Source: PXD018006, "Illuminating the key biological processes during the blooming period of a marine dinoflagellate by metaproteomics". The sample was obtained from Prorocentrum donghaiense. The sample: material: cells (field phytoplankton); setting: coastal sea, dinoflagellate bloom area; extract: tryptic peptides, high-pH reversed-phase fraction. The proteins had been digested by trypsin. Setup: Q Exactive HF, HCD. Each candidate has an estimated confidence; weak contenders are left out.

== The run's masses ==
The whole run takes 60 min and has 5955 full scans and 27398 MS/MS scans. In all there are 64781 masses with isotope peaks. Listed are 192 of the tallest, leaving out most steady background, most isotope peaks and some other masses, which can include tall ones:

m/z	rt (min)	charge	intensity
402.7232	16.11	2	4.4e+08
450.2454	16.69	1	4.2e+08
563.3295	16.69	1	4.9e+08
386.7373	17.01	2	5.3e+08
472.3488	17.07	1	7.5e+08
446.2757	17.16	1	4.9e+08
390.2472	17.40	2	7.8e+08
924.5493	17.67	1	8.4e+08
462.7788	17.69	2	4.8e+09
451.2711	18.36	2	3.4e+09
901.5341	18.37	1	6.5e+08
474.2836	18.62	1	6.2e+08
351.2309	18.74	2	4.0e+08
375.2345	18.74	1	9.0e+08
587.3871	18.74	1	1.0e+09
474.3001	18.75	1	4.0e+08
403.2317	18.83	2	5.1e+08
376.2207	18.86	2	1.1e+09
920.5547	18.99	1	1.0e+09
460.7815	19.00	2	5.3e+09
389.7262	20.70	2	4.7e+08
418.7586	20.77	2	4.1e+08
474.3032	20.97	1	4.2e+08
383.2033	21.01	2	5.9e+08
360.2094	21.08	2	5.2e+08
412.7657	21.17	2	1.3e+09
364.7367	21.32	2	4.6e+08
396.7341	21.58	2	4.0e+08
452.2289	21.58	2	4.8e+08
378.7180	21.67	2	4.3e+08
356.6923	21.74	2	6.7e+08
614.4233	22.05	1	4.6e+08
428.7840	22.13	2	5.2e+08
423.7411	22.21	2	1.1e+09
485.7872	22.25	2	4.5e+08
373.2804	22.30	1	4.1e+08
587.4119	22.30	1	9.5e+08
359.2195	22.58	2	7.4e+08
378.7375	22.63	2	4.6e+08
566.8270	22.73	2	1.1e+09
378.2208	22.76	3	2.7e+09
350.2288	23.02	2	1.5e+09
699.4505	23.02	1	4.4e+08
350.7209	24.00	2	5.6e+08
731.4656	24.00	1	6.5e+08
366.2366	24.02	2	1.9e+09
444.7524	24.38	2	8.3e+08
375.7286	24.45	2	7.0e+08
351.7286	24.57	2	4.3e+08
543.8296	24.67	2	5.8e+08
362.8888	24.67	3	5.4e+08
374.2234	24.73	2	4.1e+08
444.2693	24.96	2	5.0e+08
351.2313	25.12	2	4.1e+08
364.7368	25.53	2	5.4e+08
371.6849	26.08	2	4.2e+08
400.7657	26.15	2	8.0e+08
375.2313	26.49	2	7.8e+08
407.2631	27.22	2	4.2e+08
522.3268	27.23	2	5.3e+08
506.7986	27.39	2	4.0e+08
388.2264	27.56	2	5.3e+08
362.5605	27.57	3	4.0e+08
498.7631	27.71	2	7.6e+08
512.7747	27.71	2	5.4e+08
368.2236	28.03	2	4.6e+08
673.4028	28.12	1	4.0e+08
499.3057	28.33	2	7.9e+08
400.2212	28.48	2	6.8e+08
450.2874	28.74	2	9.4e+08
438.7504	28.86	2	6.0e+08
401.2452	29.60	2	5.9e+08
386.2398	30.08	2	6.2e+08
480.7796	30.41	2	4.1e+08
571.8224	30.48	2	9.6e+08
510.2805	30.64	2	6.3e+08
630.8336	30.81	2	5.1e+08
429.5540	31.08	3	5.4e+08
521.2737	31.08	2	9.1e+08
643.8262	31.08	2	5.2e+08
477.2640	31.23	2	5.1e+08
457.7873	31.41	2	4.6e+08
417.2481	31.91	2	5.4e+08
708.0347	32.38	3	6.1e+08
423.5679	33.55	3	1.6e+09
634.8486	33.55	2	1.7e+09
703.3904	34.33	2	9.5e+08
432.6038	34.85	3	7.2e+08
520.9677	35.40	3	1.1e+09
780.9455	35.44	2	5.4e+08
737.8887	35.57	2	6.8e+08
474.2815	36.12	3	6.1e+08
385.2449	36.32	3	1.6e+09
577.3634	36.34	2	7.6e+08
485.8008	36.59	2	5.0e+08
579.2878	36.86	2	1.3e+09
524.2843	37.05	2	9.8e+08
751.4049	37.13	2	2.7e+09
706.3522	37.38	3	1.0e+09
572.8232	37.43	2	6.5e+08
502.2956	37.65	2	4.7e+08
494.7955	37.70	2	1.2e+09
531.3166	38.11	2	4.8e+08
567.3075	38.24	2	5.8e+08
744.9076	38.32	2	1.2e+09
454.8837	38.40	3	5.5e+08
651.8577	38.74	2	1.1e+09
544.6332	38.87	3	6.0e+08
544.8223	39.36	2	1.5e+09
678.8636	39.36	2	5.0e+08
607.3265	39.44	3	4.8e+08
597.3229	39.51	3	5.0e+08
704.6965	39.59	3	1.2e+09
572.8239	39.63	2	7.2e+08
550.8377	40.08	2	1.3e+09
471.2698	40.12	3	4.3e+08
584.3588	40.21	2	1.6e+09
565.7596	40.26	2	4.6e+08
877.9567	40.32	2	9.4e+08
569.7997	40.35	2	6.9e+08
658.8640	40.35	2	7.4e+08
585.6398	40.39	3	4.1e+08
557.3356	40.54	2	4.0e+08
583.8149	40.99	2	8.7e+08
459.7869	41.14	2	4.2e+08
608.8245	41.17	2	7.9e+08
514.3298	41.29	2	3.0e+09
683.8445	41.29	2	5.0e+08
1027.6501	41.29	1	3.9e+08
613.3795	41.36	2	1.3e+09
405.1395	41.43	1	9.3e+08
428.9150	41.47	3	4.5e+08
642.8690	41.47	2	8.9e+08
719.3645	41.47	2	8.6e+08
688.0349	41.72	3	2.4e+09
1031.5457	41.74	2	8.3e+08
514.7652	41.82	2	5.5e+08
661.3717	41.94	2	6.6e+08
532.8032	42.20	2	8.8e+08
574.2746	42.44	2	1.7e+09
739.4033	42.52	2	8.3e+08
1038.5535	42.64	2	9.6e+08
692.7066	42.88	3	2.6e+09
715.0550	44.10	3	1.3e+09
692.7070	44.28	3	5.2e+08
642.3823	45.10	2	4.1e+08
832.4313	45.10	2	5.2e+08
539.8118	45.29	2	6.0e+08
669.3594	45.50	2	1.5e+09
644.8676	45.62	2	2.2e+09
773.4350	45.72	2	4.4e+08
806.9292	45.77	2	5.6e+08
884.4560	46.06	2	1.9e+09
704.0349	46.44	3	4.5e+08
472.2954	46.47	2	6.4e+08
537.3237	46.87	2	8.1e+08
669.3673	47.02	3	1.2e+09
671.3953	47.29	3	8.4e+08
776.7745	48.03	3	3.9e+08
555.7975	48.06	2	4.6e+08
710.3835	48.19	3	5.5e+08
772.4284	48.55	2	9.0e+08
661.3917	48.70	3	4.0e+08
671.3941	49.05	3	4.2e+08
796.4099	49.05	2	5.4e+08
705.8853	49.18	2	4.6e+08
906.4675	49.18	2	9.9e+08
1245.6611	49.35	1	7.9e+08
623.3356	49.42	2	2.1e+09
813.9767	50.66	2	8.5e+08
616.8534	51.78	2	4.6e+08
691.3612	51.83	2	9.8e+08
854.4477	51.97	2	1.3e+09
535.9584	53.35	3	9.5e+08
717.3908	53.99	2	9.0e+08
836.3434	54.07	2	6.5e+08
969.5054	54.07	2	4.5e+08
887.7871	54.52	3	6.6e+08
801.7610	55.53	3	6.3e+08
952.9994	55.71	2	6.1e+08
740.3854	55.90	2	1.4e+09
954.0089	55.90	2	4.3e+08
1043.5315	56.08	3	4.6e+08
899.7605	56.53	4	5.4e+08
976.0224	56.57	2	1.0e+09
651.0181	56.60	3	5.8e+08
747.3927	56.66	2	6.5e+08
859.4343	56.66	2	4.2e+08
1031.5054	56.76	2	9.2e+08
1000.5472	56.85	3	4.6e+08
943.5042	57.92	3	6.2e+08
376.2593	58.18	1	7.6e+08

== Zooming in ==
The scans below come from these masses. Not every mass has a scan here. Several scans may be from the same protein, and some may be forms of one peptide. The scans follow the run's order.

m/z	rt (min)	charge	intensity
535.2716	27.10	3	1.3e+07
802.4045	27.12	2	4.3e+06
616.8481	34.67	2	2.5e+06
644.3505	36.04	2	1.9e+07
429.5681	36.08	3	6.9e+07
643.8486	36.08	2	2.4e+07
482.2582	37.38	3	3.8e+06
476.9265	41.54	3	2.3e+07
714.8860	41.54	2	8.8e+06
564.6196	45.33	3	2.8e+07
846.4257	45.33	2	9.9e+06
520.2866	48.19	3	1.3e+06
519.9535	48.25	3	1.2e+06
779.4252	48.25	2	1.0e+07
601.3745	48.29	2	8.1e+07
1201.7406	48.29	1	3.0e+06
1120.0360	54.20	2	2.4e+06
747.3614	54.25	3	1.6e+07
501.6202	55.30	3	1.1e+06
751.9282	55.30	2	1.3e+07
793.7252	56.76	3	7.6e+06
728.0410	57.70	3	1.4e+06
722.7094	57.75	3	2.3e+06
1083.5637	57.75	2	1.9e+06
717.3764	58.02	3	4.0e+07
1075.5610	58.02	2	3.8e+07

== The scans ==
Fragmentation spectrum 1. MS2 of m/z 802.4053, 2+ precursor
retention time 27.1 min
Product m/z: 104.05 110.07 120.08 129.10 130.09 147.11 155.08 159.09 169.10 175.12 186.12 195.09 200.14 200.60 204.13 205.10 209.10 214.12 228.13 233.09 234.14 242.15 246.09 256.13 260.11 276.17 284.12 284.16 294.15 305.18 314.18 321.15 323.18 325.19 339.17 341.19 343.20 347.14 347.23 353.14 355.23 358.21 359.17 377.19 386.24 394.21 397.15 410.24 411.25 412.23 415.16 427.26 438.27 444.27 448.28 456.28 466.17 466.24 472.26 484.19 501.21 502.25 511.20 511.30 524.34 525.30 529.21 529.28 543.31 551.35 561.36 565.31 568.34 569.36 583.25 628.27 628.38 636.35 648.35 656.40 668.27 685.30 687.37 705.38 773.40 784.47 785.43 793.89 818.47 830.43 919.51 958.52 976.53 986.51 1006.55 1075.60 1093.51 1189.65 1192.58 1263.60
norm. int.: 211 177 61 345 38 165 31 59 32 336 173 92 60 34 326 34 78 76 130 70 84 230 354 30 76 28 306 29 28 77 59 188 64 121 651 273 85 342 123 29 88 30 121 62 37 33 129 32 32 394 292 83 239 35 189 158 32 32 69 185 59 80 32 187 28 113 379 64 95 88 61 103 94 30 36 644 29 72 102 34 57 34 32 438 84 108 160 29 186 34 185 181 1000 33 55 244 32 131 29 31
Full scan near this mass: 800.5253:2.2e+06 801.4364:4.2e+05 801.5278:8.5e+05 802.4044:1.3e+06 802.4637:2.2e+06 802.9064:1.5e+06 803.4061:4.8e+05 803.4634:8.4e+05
Hits:
#1 [Gln->pyro-Glu]-QATMNVGTIGHVAHGK - 0.99
Annotated peaks: y10 at 976.53 | b6 at 628.27 | y7 at 705.38 | y4 at 412.23 | b5 at 529.21 | int. MN at 246.09 | y1-H2O at 129.10 | int. TMN at 347.14 | y2 at 204.13 | b3 at 284.12 | b4 at 415.16 | y3 at 341.19 | y11 at 1075.60 | Imm-M at 104.05 | y5 at 511.30 | y8 at 818.47 | y9 at 919.51 | y10-H2O at 958.52 | Imm-H at 110.07 | y2-H2O at 186.12 | y1 at 147.11 | y12 at 1189.65 | b4-H2O at 397.15 | y6 at 648.35 | int. GH at 195.09 | int. AH at 209.10 | int. NV at 214.12 | int. TM at 233.09 | y3-H2O at 323.18 | a5 at 501.21 | b7-NH3 at 668.27 | y1-NH3 at 130.09 | int. TM-CO at 205.10 | b7 at 685.30 | b5-H2O at 511.20 | b11 at 1093.51 | a2 at 155.08 | b13 at 1263.60 | a3 at 256.13 | b12 at 1192.58 | prec-NH3 2+ at 793.89 | int. GHV at 294.15

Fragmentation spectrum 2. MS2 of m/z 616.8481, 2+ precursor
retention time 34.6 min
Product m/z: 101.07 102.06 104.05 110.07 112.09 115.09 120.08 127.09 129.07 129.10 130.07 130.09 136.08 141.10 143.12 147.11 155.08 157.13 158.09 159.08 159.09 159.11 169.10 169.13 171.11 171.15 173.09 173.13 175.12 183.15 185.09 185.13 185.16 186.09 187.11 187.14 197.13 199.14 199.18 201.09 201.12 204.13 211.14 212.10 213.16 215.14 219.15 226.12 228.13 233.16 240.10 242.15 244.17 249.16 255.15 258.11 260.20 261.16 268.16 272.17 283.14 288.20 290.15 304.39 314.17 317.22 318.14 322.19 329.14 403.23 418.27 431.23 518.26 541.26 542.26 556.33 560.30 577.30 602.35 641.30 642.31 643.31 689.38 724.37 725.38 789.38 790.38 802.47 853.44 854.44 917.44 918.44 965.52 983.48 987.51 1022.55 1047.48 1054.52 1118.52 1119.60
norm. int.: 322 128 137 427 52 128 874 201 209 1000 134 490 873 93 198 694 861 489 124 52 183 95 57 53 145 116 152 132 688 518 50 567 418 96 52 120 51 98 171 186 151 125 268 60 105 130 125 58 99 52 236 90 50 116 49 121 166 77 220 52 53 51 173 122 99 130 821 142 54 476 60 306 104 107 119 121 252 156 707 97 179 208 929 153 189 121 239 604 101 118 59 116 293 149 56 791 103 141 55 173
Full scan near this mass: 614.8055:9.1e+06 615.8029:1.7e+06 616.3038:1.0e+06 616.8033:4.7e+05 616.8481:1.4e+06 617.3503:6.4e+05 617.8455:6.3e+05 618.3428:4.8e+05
Hits:
#1 LPGYLSPSTGLK - 0.75
Annotated peaks: y1-H2O at 129.10 | y7 at 689.38 | Imm-Y at 136.08 | int. PGY at 318.14 | y10 at 1022.55 | y6 at 602.35 | y1 at 147.11 | y8 at 802.47 | a2 at 183.15 | y1-NH3 at 130.09 | a4 at 403.23 | b4 at 431.23 | y9 at 965.52 | b2 at 211.14 | y11 2+ at 560.30 | b3 at 268.16 | y11 at 1119.60 | y2 at 260.20 | y3 at 317.22 | int. PGYLS at 518.26 | y4 at 418.27

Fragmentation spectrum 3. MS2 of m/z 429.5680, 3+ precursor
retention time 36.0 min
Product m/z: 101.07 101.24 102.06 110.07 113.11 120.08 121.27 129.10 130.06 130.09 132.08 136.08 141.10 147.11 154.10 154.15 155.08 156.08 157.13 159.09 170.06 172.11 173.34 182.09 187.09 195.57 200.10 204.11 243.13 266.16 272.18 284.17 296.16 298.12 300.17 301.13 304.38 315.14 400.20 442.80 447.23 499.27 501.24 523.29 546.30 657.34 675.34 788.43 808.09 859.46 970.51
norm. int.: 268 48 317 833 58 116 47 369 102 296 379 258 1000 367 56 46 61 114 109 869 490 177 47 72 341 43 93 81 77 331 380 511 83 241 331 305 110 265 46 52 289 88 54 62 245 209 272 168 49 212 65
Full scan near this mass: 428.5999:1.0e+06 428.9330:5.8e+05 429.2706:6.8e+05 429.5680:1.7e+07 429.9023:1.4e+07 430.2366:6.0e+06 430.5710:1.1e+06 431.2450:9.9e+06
Hits:
#1 LWQALEVYHK - 0.98
Annotated peaks: Imm-W at 159.09 | Imm-H at 110.07 | y2 at 284.17 | a2 at 272.18 | y1-H2O at 129.10 | y1 at 147.11 | y2-H2O at 266.16 | b2 at 300.17 | Imm-E at 102.06 | int. YH at 301.13 | y1-NH3 at 130.09 | y3 at 447.23 | y5 at 675.34 | Imm-Q at 101.07 | int. WQ at 315.14 | Imm-Y at 136.08 | y4 at 546.30 | y7 at 859.46 | y5-H2O at 657.34 | int. QA-CO at 172.11 | y6 at 788.43 | int. QA at 200.10 | b4 at 499.27 | int. LE at 243.13

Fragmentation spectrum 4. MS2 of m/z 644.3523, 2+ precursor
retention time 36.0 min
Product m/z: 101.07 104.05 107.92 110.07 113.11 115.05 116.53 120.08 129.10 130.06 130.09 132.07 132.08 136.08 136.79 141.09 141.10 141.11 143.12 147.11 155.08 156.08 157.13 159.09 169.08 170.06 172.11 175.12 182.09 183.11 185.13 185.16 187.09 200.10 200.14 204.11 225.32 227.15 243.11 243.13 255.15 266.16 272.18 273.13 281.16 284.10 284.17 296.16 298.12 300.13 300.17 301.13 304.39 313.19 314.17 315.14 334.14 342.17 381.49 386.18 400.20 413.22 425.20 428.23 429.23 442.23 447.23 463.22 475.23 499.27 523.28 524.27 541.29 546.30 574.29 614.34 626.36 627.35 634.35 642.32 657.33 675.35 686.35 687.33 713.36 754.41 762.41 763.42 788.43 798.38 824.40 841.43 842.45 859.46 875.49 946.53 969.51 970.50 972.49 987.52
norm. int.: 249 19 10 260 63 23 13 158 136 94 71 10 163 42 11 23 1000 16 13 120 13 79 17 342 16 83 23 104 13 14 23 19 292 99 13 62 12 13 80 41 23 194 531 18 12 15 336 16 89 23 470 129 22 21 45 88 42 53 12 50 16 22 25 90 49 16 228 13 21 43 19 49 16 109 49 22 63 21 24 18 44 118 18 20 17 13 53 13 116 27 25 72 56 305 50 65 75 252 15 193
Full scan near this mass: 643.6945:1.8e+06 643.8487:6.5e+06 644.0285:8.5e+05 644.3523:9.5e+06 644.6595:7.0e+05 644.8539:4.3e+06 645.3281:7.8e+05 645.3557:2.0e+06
Hits:
#1 LWQALEVYHK with an M+1 precursor - 0.99
Annotated peaks: a2 at 272.18 | b2 at 300.17 | Imm-W at 159.09 | y2 at 284.17 | y7 at 859.46 | Imm-H at 110.07 | y8-NH3 at 970.50 | Imm-Q at 101.07 | y3 at 447.23 | y2-H2O at 266.16 | y8 at 987.52 | y1-H2O at 129.10 | int. YH at 301.13 | y1 at 147.11 | y5 at 675.35 | y6 at 788.43 | y4 at 546.30 | int. QA at 200.10 | b3 at 428.23 | int. WQ at 315.14 | y8-H2O at 969.51 | y1-NH3 at 130.09 | int. WQA at 386.18 | y3-H2O at 429.23 | int. ALE at 314.17 | y5-H2O at 657.33 | b4 at 499.27 | Imm-Y at 136.08 | int. LE at 243.13 | int. QA-CO at 172.11 | int. AL at 185.13 | int. QAL at 313.19 | int. YH-CO at 273.13 | int. AL-CO at 157.13 | int. VYH at 400.20 | int. QALE at 442.23 | int. ALE-H2O at 296.16

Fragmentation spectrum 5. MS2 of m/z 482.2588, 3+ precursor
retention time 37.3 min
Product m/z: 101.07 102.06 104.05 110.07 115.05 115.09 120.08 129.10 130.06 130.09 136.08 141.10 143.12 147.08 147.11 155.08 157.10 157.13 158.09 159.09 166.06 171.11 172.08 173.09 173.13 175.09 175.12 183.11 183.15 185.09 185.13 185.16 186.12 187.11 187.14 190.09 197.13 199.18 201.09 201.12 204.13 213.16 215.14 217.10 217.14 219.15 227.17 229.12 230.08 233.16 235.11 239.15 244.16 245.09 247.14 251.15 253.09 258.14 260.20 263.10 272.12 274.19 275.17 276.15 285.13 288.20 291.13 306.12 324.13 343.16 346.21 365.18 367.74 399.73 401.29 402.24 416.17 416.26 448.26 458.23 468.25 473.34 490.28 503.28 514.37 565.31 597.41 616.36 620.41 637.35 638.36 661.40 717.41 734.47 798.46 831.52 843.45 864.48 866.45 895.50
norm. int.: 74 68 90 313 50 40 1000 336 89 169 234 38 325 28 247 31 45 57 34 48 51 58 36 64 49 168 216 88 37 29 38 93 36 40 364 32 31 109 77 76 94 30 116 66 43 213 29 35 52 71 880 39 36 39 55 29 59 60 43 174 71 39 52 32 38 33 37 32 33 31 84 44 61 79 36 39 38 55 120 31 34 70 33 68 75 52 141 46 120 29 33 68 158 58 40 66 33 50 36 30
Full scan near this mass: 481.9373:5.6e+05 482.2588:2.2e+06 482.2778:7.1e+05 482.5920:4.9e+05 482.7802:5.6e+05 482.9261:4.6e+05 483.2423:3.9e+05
Hits:
#1 DFLSSPHM[Oxidation]IIIR - 0.99
Annotated peaks: Imm-F at 120.08 | a2 at 235.11 | Imm-H at 110.07 | y1 at 175.12 | b2 at 263.10 | y5-CH4SO at 597.41 | y7 2+ at 448.26 | Imm-M at 104.05 | y6 2+ at 399.73 | y4 at 514.37 | int. SSP at 272.12 | y5 at 661.40 | y7-CH4SO at 831.52 | y6-CH4SO 2+ at 367.74 | y7-CH4SO 2+ at 416.26 | y6 at 798.46 | b2-H2O at 245.09 | y3 at 401.29 | y1-NH3 at 158.09 | y2 at 288.20 | y7 at 895.50

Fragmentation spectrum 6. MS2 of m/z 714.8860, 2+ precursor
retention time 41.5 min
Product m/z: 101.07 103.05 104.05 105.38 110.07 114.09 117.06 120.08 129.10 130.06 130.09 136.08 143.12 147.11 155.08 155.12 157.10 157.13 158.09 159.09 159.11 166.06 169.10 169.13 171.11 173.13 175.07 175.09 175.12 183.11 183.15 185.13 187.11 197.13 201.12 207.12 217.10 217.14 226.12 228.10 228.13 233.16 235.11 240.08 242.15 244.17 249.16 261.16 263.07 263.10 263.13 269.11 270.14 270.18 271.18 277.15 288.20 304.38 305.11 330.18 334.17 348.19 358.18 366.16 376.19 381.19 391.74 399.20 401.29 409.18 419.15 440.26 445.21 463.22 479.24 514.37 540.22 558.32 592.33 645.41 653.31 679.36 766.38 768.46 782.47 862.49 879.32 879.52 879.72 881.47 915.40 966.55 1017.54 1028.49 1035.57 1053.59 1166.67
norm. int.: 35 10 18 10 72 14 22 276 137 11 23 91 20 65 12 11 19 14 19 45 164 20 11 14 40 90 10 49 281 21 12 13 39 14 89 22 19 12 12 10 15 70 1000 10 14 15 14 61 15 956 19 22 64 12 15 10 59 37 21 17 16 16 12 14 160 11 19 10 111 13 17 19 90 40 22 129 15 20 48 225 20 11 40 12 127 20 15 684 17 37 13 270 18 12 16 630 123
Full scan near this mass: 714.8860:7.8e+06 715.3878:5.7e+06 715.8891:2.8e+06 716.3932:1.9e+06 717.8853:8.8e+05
Relative to scan 5, this peptide measures about 16.00 Da lighter. The peaks in common include that scan's b2, y1, y2, y3 and y4. Moved by the same mass, divided by the ion's charge: that scan's y5 to 645.41, y6 to 782.47, y6 2+ to 391.74, y7 to 879.52, y7 2+ to 440.26.
Hits:
#1 DFLSSPHMIIIR - 0.99
Annotated peaks: a2 at 235.11 | b2 at 263.10 | y7 at 879.52 | y9 at 1053.59 | y1 at 175.12 | Imm-F at 120.08 | y8 at 966.55 | y5 at 645.41 | b3 at 376.19 | y4 at 514.37 | y6 at 782.47 | y10 at 1166.67 | y3 at 401.29 | b4-H2O at 445.21 | int. LS-CO at 173.13 | int. LS at 201.12 | Imm-H at 110.07 | int. FL-CO at 233.16 | int. FL at 261.16 | y2 at 288.20 | int. PHMII at 592.33 | b4 at 463.22 | int. HM at 269.11 | int. PHMI at 479.24 | int. LS-H2O at 183.11 | y7-NH3 at 862.49 | y7 2+ at 440.26 | y6 2+ at 391.74 | y1-NH3 at 158.09 | Imm-M at 104.05 | y9-H2O at 1035.57 | a3 at 348.19 | y2-NH3 at 271.18 | int. PHM at 366.16 | b8 at 915.40 | int. SSPH at 409.18 | b9 at 1028.49 | b3-H2O at 358.18 | int. SS at 175.07

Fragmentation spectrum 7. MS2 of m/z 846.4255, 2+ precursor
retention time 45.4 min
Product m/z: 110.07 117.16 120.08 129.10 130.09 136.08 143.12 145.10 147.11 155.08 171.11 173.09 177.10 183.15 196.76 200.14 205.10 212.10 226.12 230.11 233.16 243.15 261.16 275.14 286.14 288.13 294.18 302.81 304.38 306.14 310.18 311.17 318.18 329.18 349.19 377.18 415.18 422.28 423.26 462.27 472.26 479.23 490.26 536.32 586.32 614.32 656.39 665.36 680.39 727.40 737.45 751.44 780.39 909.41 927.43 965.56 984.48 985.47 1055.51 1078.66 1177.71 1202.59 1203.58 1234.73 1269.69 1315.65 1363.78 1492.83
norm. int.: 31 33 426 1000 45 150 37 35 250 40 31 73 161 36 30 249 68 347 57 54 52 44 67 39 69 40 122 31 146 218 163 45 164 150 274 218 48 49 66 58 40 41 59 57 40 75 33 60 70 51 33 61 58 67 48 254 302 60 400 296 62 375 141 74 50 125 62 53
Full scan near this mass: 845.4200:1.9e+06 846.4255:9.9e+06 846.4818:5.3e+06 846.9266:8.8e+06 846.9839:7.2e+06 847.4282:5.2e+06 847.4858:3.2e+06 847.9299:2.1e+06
Hits:
#1 ATGFLFAGFDENKFK - 0.99
Annotated peaks: y1-H2O at 129.10 | Imm-F at 120.08 | y9 at 1055.51 | y10 at 1202.59 | b3-H2O at 212.10 | y8 at 984.48 | a4 at 349.19 | y1 at 147.11 | int. TGF at 306.14 | b4 at 377.18 | int. GFL at 318.18 | y11 at 1315.65 | y2 at 294.18 | b2 at 173.09 | y5 at 665.36 | b5 at 490.26 | a5 at 462.27 | y6 at 780.39 | y4 at 536.32 | b3 at 230.11 | y3 at 422.28 | y1-NH3 at 130.09 | int. TGF-H2O at 288.13 | b5-H2O at 472.26 | b2-H2O at 155.08 | a2 at 145.10

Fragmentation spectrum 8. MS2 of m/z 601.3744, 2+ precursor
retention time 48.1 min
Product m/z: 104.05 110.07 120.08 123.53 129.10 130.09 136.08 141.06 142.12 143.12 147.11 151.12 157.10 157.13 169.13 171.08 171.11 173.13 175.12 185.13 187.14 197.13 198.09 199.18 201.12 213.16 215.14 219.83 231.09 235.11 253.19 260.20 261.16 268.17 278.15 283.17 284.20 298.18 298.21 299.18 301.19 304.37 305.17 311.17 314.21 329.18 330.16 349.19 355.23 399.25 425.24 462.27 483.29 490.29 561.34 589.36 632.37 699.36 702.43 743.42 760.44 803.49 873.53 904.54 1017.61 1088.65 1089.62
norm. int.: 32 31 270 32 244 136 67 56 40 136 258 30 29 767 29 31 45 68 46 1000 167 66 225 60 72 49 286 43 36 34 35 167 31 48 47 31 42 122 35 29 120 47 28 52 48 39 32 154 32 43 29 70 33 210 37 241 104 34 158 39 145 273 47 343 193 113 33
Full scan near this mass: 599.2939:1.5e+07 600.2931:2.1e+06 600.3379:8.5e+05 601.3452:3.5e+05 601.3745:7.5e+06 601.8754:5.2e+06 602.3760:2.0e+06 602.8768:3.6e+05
Hits:
#1 LALTTIVTELK - 0.99
Annotated peaks: b2 at 185.13 | a2 at 157.13 | y8 at 904.54 | int. LT at 215.14 | y7 at 803.49 | y1 at 147.11 | y1-H2O at 129.10 | y5 at 589.36 | y4 at 490.29 | y9 at 1017.61 | int. LT-CO at 187.14 | y2 at 260.20 | y6 at 702.43 | y1-NH3 at 130.09 | y10 at 1088.65 | int. VT at 201.12 | int. VT-CO at 173.13 | int. LT-H2O at 197.13 | int. IV at 213.16 | int. TIV at 314.21 | b4 at 399.25 | b3 at 298.21 | int. VTE at 330.16

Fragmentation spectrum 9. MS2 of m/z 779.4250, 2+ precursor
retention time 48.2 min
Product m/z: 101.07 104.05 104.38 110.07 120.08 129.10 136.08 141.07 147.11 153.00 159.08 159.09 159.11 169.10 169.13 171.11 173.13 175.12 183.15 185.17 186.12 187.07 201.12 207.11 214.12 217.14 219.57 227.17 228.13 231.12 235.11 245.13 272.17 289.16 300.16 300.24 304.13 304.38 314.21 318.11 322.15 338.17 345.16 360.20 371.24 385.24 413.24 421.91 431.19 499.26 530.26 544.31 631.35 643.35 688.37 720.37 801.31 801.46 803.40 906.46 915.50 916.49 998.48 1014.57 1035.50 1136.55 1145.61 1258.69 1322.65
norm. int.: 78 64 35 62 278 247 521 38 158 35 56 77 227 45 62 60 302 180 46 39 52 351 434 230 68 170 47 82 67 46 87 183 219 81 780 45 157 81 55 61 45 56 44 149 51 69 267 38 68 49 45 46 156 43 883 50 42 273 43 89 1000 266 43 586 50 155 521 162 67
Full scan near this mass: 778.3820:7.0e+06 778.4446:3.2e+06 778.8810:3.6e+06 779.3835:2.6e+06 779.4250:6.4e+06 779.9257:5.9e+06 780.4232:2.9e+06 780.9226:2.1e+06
Hits:
#1 GEILMVNIGSLAAGGR - 0.99
Annotated peaks: y10 at 915.50 | y8 at 688.37 | b3 at 300.16 | y11 at 1014.57 | y12 at 1145.61 | int. SL at 201.12 | b2 at 187.07 | int. SL-CO at 173.13 | y9 at 801.46 | b4 at 413.24 | int. LM at 245.13 | y1 at 175.12 | int. LM-CO at 217.14 | y13 at 1258.69 | y7 at 631.35 | y4 at 360.20 | int. IL at 227.17 | y3 at 289.16 | a4 at 385.24 | int. VN at 214.12 | int. NI at 228.13 | Imm-M at 104.05 | int. IG at 171.11 | a2 at 159.08 | int. VN-CO at 186.12 | int. MV at 231.12 | int. MVN at 345.16 | b6 at 643.35

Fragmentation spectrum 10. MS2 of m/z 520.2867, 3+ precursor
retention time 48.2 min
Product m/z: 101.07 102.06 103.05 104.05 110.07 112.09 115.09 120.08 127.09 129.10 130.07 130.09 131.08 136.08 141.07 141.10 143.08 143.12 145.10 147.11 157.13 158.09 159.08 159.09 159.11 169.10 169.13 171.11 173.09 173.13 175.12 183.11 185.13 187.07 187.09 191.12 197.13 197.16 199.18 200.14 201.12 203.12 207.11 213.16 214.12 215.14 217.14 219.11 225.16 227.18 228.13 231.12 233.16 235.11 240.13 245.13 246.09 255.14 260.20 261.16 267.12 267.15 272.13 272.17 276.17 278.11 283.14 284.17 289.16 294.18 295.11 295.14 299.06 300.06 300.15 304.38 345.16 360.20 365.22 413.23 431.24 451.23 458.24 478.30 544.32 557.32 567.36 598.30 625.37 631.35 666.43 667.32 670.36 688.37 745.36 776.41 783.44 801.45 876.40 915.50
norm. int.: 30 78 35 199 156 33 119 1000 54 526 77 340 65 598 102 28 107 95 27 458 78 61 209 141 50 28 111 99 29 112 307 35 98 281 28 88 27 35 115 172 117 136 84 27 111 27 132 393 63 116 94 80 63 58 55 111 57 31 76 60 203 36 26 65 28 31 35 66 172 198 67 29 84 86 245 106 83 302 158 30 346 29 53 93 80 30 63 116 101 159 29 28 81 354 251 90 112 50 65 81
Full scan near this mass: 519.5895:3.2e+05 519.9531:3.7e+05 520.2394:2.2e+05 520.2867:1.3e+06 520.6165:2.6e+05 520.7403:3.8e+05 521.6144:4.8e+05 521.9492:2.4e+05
Hits:
#1 GEILMVNIGSLAAGGR with an M+1 precursor - 0.99
Annotated peaks: y8 at 688.37 | y5 at 431.24 | y1 at 175.12 | y4 at 360.20 | b2 at 187.07 | b3 at 300.15 | a2 at 159.08 | Imm-M at 104.05 | y3 at 289.16 | y7 at 631.35 | y9-H2O at 783.44 | int. MVN at 345.16 | y8-H2O at 670.36 | y10 at 915.50 | y6 at 544.32 | Imm-E at 102.06 | a3 at 272.17 | y1-NH3 at 158.09 | int. LMVN at 458.24 | y9 at 801.45 | Imm-R-NH3 at 112.09 | b4 at 413.23 | y3-NH3 at 272.13

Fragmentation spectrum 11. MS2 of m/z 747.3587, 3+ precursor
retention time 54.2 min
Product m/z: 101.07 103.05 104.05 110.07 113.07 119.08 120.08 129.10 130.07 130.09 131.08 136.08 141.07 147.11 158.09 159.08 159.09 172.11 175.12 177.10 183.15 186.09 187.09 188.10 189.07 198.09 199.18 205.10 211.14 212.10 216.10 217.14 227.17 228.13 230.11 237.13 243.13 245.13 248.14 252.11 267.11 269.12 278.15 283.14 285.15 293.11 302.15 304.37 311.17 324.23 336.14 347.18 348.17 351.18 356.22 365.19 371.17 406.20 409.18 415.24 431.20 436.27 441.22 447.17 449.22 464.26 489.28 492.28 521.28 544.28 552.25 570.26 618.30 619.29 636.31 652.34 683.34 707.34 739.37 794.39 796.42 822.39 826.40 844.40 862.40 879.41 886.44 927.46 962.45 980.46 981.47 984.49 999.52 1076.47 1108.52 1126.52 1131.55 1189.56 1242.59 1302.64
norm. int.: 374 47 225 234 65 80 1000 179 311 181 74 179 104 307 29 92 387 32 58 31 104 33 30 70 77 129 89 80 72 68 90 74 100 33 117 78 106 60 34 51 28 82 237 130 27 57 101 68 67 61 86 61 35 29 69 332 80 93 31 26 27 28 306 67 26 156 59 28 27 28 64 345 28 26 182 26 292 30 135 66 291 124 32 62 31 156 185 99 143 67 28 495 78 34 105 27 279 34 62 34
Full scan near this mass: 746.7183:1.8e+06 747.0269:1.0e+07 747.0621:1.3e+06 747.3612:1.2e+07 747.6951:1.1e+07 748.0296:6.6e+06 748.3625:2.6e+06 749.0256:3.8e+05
Hits:
#1 LNHVGDWGTQFGMLIEYMK with an M+1 precursor - 0.98
Annotated peaks: Imm-F at 120.08 | y8 at 984.49 | Imm-W at 159.09 | Imm-Q at 101.07 | y4 at 570.26 | b3 at 365.19 | y1 at 147.11 | y3 at 441.22 | y5 at 683.34 | y6 at 796.42 | y9 at 1131.55 | y2 at 278.15 | Imm-H at 110.07 | Imm-M at 104.05 | b6 at 636.31 | y1-NH3 at 130.09 | Imm-Y at 136.08 | y1-H2O at 129.10 | b4 at 464.26 | b8 at 879.41 | b9-H2O at 962.45 | b7 at 822.39 | int. IE at 243.13 | b10 at 1108.52 | int. GT-H2O at 141.07 | int. LI at 227.17 | y7 at 927.46 | int. IEY at 406.20 | int. GT at 159.08 | int. LI-CO at 199.18 | int. FGM at 336.14 | int. FG at 205.10 | int. HV at 237.13 | int. GM at 189.07 | int. GT-CO at 131.08 | int. ML-CO at 217.14 | int. LIE at 356.22 | b9 at 980.46 | a7 at 794.39 | y4-H2O at 552.25 | y10-NH3 at 1242.59 | b3-H2O at 347.18 | int. ML at 245.13 | int. EY at 293.11 | int. NH at 252.11 | b3-NH3 at 348.17 | b2 at 228.13 | b15-H2O 2+ at 826.40 | int. FG-CO at 177.10 | int. HVGD at 409.18 | int. NHV at 351.18 | b6-H2O at 618.30 | a4 at 436.27 | b17 2+ at 981.47 | b5 at 521.28 | b8-H2O 2+ at 431.20 | int. GMLI at 415.24 | int. FGML at 449.22 | b6-NH3 at 619.29

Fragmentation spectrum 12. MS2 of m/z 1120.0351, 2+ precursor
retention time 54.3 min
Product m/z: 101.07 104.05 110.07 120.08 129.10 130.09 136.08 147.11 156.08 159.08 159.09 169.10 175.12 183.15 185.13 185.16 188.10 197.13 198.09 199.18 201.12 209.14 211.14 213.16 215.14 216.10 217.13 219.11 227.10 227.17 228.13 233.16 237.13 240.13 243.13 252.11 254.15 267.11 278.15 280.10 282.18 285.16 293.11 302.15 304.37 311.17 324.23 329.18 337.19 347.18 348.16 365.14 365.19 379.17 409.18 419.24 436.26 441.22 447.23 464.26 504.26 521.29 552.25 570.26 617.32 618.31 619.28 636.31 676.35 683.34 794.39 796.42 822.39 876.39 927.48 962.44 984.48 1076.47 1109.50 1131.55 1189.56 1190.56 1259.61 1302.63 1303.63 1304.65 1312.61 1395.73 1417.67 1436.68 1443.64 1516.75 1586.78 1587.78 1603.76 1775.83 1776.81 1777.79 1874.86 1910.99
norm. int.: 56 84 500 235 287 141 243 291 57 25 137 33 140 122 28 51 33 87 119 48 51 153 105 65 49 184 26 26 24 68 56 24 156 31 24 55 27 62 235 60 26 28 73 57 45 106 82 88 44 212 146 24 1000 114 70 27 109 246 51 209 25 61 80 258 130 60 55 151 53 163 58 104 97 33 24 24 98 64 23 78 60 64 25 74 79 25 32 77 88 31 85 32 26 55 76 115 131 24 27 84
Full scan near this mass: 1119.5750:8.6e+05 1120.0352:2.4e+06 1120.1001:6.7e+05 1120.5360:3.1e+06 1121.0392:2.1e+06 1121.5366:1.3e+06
Hits:
#1 LNHVGDWGTQFGMLIEYMK - 0.99
Annotated peaks: b3 at 365.19 | Imm-H at 110.07 | y1 at 147.11 | y1-H2O at 129.10 | y4 at 570.26 | y3 at 441.22 | Imm-Y at 136.08 | Imm-F at 120.08 | y2 at 278.15 | b3-H2O at 347.18 | b4 at 464.26 | y5 at 683.34 | int. HV at 237.13 | int. HV-CO at 209.14 | b6 at 636.31 | b3-NH3 at 348.16 | y1-NH3 at 130.09 | Imm-W at 159.09 | y15 at 1775.83 | a4 at 436.26 | y6 at 796.42 | y8 at 984.48 | b7 at 822.39 | y12 at 1417.67 | b13 at 1443.64 | Imm-M at 104.05 | y4-H2O at 552.25 | y9 at 1131.55 | y13 at 1603.76 | int. EY at 293.11 | int. HVGD at 409.18 | int. LI at 227.17 | b5 at 521.29 | b6-H2O at 618.31 | a7 at 794.39 | int. GML at 302.15 | b2 at 228.13 | Imm-Q at 101.07 | int. NH at 252.11 | b6-NH3 at 619.28 | b4-NH3 at 447.23 | int. IE-CO at 215.14 | int. LI-CO at 199.18 | b12 at 1312.61 | y16 at 1874.86 | b5-NH3 at 504.26 | y10 at 1259.61 | int. GT at 159.08 | b9-H2O at 962.44 | int. IE at 243.13

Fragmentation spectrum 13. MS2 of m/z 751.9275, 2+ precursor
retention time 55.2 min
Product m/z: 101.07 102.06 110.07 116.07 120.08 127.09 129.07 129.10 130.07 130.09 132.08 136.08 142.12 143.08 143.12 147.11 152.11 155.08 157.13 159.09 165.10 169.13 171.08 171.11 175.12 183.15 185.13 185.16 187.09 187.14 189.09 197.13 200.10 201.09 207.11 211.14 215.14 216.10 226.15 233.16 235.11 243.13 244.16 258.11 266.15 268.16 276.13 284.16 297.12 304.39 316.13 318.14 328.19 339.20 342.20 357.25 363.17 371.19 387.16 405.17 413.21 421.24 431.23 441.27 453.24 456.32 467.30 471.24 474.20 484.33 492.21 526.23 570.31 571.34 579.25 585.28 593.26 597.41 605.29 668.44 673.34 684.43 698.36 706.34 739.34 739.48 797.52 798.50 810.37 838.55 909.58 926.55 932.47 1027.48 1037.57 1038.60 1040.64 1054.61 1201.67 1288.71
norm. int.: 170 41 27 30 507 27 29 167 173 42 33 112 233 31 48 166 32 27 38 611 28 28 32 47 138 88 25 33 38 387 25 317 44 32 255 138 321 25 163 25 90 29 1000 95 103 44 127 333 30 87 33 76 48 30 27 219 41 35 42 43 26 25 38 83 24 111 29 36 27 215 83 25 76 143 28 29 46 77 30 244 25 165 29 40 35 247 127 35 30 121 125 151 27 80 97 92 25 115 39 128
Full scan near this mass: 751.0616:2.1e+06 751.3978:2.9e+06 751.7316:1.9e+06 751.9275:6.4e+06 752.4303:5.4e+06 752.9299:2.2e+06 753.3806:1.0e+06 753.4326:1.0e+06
Hits:
#1 ITSFQEILDVLPK - 0.99
Annotated peaks: y2 at 244.16 | Imm-F at 120.08 | a2 at 187.14 | b3-H2O at 284.16 | b2 at 215.14 | b2-H2O at 197.13 | int. SF-CO at 207.11 | y3 at 357.25 | Imm-Q at 101.07 | y1-H2O at 129.10 | y1 at 147.11 | y6 at 684.43 | y2-H2O at 226.15 | y8 at 926.55 | y5 at 571.34 | int. LP at 211.14 | y11 at 1288.71 | int. FQ at 276.13 | y7 at 797.52 | y9 at 1054.61 | y4 at 456.32 | int. QE at 258.11 | int. SF at 235.11 | int. LP-CO at 183.15 | int. ILDV at 441.27 | int. SFQE at 492.21 | int. LDV at 328.19 | int. FQE at 405.17 | y1-NH3 at 130.09 | Imm-E at 102.06 | int. SFQ at 363.17 | b6 at 706.34 | y10 at 1201.67 | b4-H2O at 431.23 | int. EILD at 471.24 | int. QEI at 371.19 | int. TS-H2O at 171.08 | int. EI at 243.13 | int. ILD at 342.20 | int. TS at 189.09

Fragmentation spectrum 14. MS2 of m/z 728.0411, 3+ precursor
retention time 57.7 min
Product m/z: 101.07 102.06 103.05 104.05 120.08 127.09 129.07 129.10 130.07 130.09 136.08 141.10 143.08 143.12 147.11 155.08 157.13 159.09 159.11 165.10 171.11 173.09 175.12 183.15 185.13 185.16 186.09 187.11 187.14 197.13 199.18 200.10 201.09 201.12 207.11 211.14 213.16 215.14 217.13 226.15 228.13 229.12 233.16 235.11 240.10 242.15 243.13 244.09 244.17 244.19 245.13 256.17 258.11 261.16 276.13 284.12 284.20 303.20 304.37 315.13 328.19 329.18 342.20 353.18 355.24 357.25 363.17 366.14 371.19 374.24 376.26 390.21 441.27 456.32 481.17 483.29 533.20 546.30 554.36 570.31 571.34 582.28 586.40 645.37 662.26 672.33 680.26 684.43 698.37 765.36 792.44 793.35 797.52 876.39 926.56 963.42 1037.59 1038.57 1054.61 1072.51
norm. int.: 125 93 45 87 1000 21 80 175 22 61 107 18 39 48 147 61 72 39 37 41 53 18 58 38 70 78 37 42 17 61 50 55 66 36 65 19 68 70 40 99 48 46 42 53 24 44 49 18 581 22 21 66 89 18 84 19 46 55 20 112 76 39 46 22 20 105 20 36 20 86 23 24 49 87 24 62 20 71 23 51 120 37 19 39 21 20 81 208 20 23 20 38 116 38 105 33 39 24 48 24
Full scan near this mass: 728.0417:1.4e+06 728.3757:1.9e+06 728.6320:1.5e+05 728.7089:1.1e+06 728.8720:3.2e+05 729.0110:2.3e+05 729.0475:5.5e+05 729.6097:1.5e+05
Relative to scan 13, this peptide measures about 679.26 Da heavier. Recurring here: that scan's y2, y3, y4, y5, y6, y7, y8 and y9.
Hits:
#1 AGADW[Dioxidation]FITSFQEILDVLPK - 0.90
Annotated peaks: Imm-F at 120.08 | y2 at 244.17 | y6 at 684.43 | y1-H2O at 129.10 | y1 at 147.11 | a2 at 101.07 | y5 at 571.34 | y7 at 797.52 | b4 at 315.13 | y3 at 357.25 | y8 at 926.56 | y2-H2O at 226.15 | Imm-E at 102.06 | int. QE at 258.11 | y4 at 456.32 | int. FQ at 276.13 | b6 at 680.26 | b2 at 129.07 | int. VL-CO at 185.16 | int. LDV at 328.19 | int. IT at 215.14 | int. VL at 213.16 | int. SF-CO at 207.11 | y1-NH3 at 130.09 | int. IT-H2O at 197.13 | b3 at 200.10 | int. SF at 235.11 | int. EI at 243.13 | int. ILDV at 441.27 | y9 at 1054.61 | int. ILD at 342.20 | int. LD at 229.12 | int. FI-CO at 233.16 | y9-NH3 at 1037.59 | Imm-W at 159.09 | b7 at 793.35 | b8-H2O at 876.39 | int. LP-CO at 183.15 | int. LD-CO at 201.12 | int. W[Dioxidation]F at 366.14 | b9-H2O at 963.42 | int. QE-H2O at 240.10 | int. DW[Dioxidation]F at 481.17 | a7 at 765.36 | int. QEI-H2O at 353.18 | b6-H2O at 662.26 | int. SFQ at 363.17 | b5 at 533.20 | int. QEI at 371.19 | int. LP at 211.14 | int. GAD at 244.09 | int. FI at 261.16 | int. IT-CO at 187.14

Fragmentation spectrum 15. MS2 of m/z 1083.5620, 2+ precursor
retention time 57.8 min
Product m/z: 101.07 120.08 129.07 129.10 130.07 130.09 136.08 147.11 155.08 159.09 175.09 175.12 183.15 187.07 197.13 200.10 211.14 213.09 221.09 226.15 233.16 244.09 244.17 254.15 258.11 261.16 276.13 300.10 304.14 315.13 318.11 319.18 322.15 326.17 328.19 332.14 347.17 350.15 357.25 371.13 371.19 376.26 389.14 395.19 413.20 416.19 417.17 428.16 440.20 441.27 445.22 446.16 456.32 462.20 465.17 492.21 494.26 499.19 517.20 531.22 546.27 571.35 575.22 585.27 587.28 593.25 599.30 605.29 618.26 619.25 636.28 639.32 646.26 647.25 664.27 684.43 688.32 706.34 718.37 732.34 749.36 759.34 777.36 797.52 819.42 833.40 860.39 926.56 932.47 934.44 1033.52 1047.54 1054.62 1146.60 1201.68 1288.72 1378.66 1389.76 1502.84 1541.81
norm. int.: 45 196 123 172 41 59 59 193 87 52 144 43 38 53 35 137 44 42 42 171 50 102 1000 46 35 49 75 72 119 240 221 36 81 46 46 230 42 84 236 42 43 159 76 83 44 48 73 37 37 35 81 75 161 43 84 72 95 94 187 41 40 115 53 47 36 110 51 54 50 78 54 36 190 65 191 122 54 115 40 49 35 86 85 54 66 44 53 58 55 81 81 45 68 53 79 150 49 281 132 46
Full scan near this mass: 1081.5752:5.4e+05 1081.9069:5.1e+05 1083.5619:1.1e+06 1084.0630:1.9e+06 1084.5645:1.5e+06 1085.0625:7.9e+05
Against scan 14, this peptide measures about 15.99 Da lighter. The peaks in common include that scan's y2, y3, y4, y5, y6, y7, y8 and y9. Shifted by that mass: scan 14's b5 to 517.20, b6 to 664.27, b7 to 777.36.
Hits:
#1 AGADW[Oxidation]FITSFQEILDVLPK - 0.90
Annotated peaks: y2 at 244.17 | y12 at 1389.76 | b4 at 315.13 | y3 at 357.25 | int. DW[Oxidation] at 318.11 | Imm-F at 120.08 | y1 at 147.11 | b6 at 664.27 | b6-H2O at 646.26 | b5 at 517.20 | y1-H2O at 129.10 | y2-H2O at 226.15 | y4 at 456.32 | y11 at 1288.72 | b3 at 200.10 | y13 at 1502.84 | b2 at 129.07 | y6 at 684.43 | y5 at 571.35 | int. GAD at 244.09 | b5-H2O at 499.19 | b7-H2O at 759.34 | b7 at 777.36 | int. W[Oxidation]F at 350.15 | int. W[Oxidation]F-CO at 322.15 | y10 at 1201.68 | int. ADW[Oxidation] at 389.14 | int. FQ at 276.13 | int. SFQE at 492.21 | y9 at 1054.62 | y1-NH3 at 130.09 | y8 at 926.56 | y7 at 797.52 | a6 at 636.28 | b8-H2O at 860.39 | int. AD at 187.07 | Imm-W at 159.09 | int. FI-CO at 233.16 | int. FI at 261.16 | int. LDV at 328.19 | a2 at 101.07 | int. LP at 211.14 | int. LP-CO at 183.15 | int. QE at 258.11 | a7 at 749.36 | int. ILDV at 441.27

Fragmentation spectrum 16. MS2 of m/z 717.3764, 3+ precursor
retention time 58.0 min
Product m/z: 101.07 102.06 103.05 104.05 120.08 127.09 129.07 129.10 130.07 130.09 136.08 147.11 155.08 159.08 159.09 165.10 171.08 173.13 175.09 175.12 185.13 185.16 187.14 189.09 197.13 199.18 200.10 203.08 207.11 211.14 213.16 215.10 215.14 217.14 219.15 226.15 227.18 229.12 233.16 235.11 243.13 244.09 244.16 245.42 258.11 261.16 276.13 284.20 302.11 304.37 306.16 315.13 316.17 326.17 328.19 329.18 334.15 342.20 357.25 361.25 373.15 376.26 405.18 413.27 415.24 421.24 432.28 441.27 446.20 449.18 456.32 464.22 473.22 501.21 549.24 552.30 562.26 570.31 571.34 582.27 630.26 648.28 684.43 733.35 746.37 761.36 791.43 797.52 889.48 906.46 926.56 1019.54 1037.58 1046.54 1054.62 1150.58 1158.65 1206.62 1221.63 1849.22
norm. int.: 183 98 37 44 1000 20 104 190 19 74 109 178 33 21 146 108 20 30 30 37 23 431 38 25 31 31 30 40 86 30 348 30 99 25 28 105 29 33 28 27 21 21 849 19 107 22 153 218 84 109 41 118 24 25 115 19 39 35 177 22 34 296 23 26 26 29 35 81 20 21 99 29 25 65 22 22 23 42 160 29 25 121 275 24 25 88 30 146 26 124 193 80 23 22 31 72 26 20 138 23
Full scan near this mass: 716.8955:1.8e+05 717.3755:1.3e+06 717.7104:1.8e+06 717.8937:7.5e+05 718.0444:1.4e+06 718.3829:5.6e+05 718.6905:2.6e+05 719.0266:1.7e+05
Relative to scan 15, this peptide measures about 16.00 Da lighter. Shared peaks include scan 15's y1, y2, y3, y4, y5, y6, y8 and y9. Shifted by that mass: that scan's b5 to 501.21, b6 to 648.28, b7 to 761.36.
Hits:
#1 AGADWFITSFQEILDVLPK - 0.99
Annotated peaks: Imm-F at 120.08 | y2 at 244.16 | int. VL-CO at 185.16 | int. VL at 213.16 | y6 at 684.43 | y8 at 926.56 | y1-H2O at 129.10 | a2 at 101.07 | y1 at 147.11 | y3 at 357.25 | y5 at 571.34 | int. FQ at 276.13 | Imm-W at 159.09 | b6 at 648.28 | b4 at 315.13 | int. LDV at 328.19 | int. QE at 258.11 | y2-H2O at 226.15 | b2 at 129.07 | y4 at 456.32 | int. IT at 215.14 | Imm-E at 102.06 | b7 at 761.36 | int. SF-CO at 207.11 | int. DW at 302.11 | int. ILDV at 441.27 | y1-NH3 at 130.09 | b5 at 501.21 | int. WF-CO at 306.16 | int. WF at 334.15 | int. IT-CO at 187.14 | int. ILD at 342.20 | int. LD at 229.12 | int. IL-CO at 199.18 | int. IT-H2O at 197.13 | y9 at 1054.62 | int. DV at 215.10 | b3 at 200.10 | int. LP at 211.14 | int. IL at 227.18 | int. SF at 235.11 | a5 at 473.22 | b6-H2O at 630.26 | int. TS at 189.09 | y9-NH3 at 1037.58 | int. DWFI at 562.26 | int. GAD at 244.09 | int. EI at 243.13 | int. DWF at 449.18 | int. TS-H2O at 171.08

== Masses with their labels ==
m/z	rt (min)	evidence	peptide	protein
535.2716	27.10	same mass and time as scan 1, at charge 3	[Gln->pyro-Glu]-QATMNVGTIGHVAHGK	protein-synthesizing GTPase (A0ABN9QS96)
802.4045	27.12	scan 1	[Gln->pyro-Glu]-QATMNVGTIGHVAHGK	protein-synthesizing GTPase (A0ABN9QS96)
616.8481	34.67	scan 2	LPGYLSPSTGLK (uncertain)	-
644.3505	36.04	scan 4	LWQALEVYHK with an M+1 precursor	Uncharacterized protein (A0ABN9WI93)
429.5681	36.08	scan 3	LWQALEVYHK	Uncharacterized protein (A0ABN9WI93)
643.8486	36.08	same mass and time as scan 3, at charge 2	LWQALEVYHK	Uncharacterized protein (A0ABN9WI93)
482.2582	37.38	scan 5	DFLSSPHM[Oxidation]IIIR	protein-synthesizing GTPase (A0ABN9QS96)
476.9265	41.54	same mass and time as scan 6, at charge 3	DFLSSPHMIIIR	protein-synthesizing GTPase (A0ABN9QS96)
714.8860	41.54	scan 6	DFLSSPHMIIIR	protein-synthesizing GTPase (A0ABN9QS96)
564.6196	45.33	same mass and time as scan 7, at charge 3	ATGFLFAGFDENKFK	Uncharacterized protein (A0ABN9WI93)
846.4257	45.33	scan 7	ATGFLFAGFDENKFK	Uncharacterized protein (A0ABN9WI93)
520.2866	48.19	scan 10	GEILMVNIGSLAAGGR with an M+1 precursor	protein-synthesizing GTPase (A0ABN9QS96)
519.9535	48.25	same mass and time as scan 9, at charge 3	GEILMVNIGSLAAGGR	protein-synthesizing GTPase (A0ABN9QS96)
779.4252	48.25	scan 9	GEILMVNIGSLAAGGR	protein-synthesizing GTPase (A0ABN9QS96)
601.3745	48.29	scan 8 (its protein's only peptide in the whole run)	LALTTIVTELK	RPN1 N-terminal domain-containing protein (A0ABN9PMC5) (rests on one peptide)
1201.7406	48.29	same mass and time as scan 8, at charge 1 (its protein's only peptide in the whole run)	LALTTIVTELK	RPN1 N-terminal domain-containing protein (A0ABN9PMC5) (rests on one peptide)
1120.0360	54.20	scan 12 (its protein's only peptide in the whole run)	LNHVGDWGTQFGMLIEYMK	arginine--tRNA ligase (A0ABN9UCA8) (rests on one peptide)
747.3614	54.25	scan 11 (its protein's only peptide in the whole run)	LNHVGDWGTQFGMLIEYMK with an M+1 precursor	arginine--tRNA ligase (A0ABN9UCA8) (rests on one peptide)
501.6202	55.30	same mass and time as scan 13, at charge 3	ITSFQEILDVLPK	phosphoserine phosphatase (A0ABN9T8E8)
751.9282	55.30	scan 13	ITSFQEILDVLPK	phosphoserine phosphatase (A0ABN9T8E8)
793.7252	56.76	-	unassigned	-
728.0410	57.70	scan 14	AGADW[Dioxidation]FITSFQEILDVLPK	phosphoserine phosphatase (A0ABN9T8E8)
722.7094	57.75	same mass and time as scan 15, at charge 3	AGADW[Oxidation]FITSFQEILDVLPK	phosphoserine phosphatase (A0ABN9T8E8)
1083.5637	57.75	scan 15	AGADW[Oxidation]FITSFQEILDVLPK	phosphoserine phosphatase (A0ABN9T8E8)
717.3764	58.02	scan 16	AGADWFITSFQEILDVLPK	phosphoserine phosphatase (A0ABN9T8E8)
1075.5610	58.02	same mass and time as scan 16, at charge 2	AGADWFITSFQEILDVLPK	phosphoserine phosphatase (A0ABN9T8E8)

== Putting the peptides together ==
- Scans 1, 5, 6, 9 and 10: 3 peptides of protein-synthesizing GTPase (PCOR1329_LOCUS14272, A0ABN9QS96, Prorocentrum cordatum). These scans cover residues 257-272, 464-475 and 616-631 of its 689 residues.
- Scans 3, 4 and 7: 2 peptides of Uncharacterized protein (PCOR1329_LOCUS67617, A0ABN9WI93, Prorocentrum cordatum). These scans cover residues 60-74 and 77-86 of its 112 residues.
- Scans 13, 14, 15 and 16: 2 peptides of phosphoserine phosphatase (PCOR1329_LOCUS36583, A0ABN9T8E8, Prorocentrum cordatum). These scans cover residues 278-296 of its 631 residues.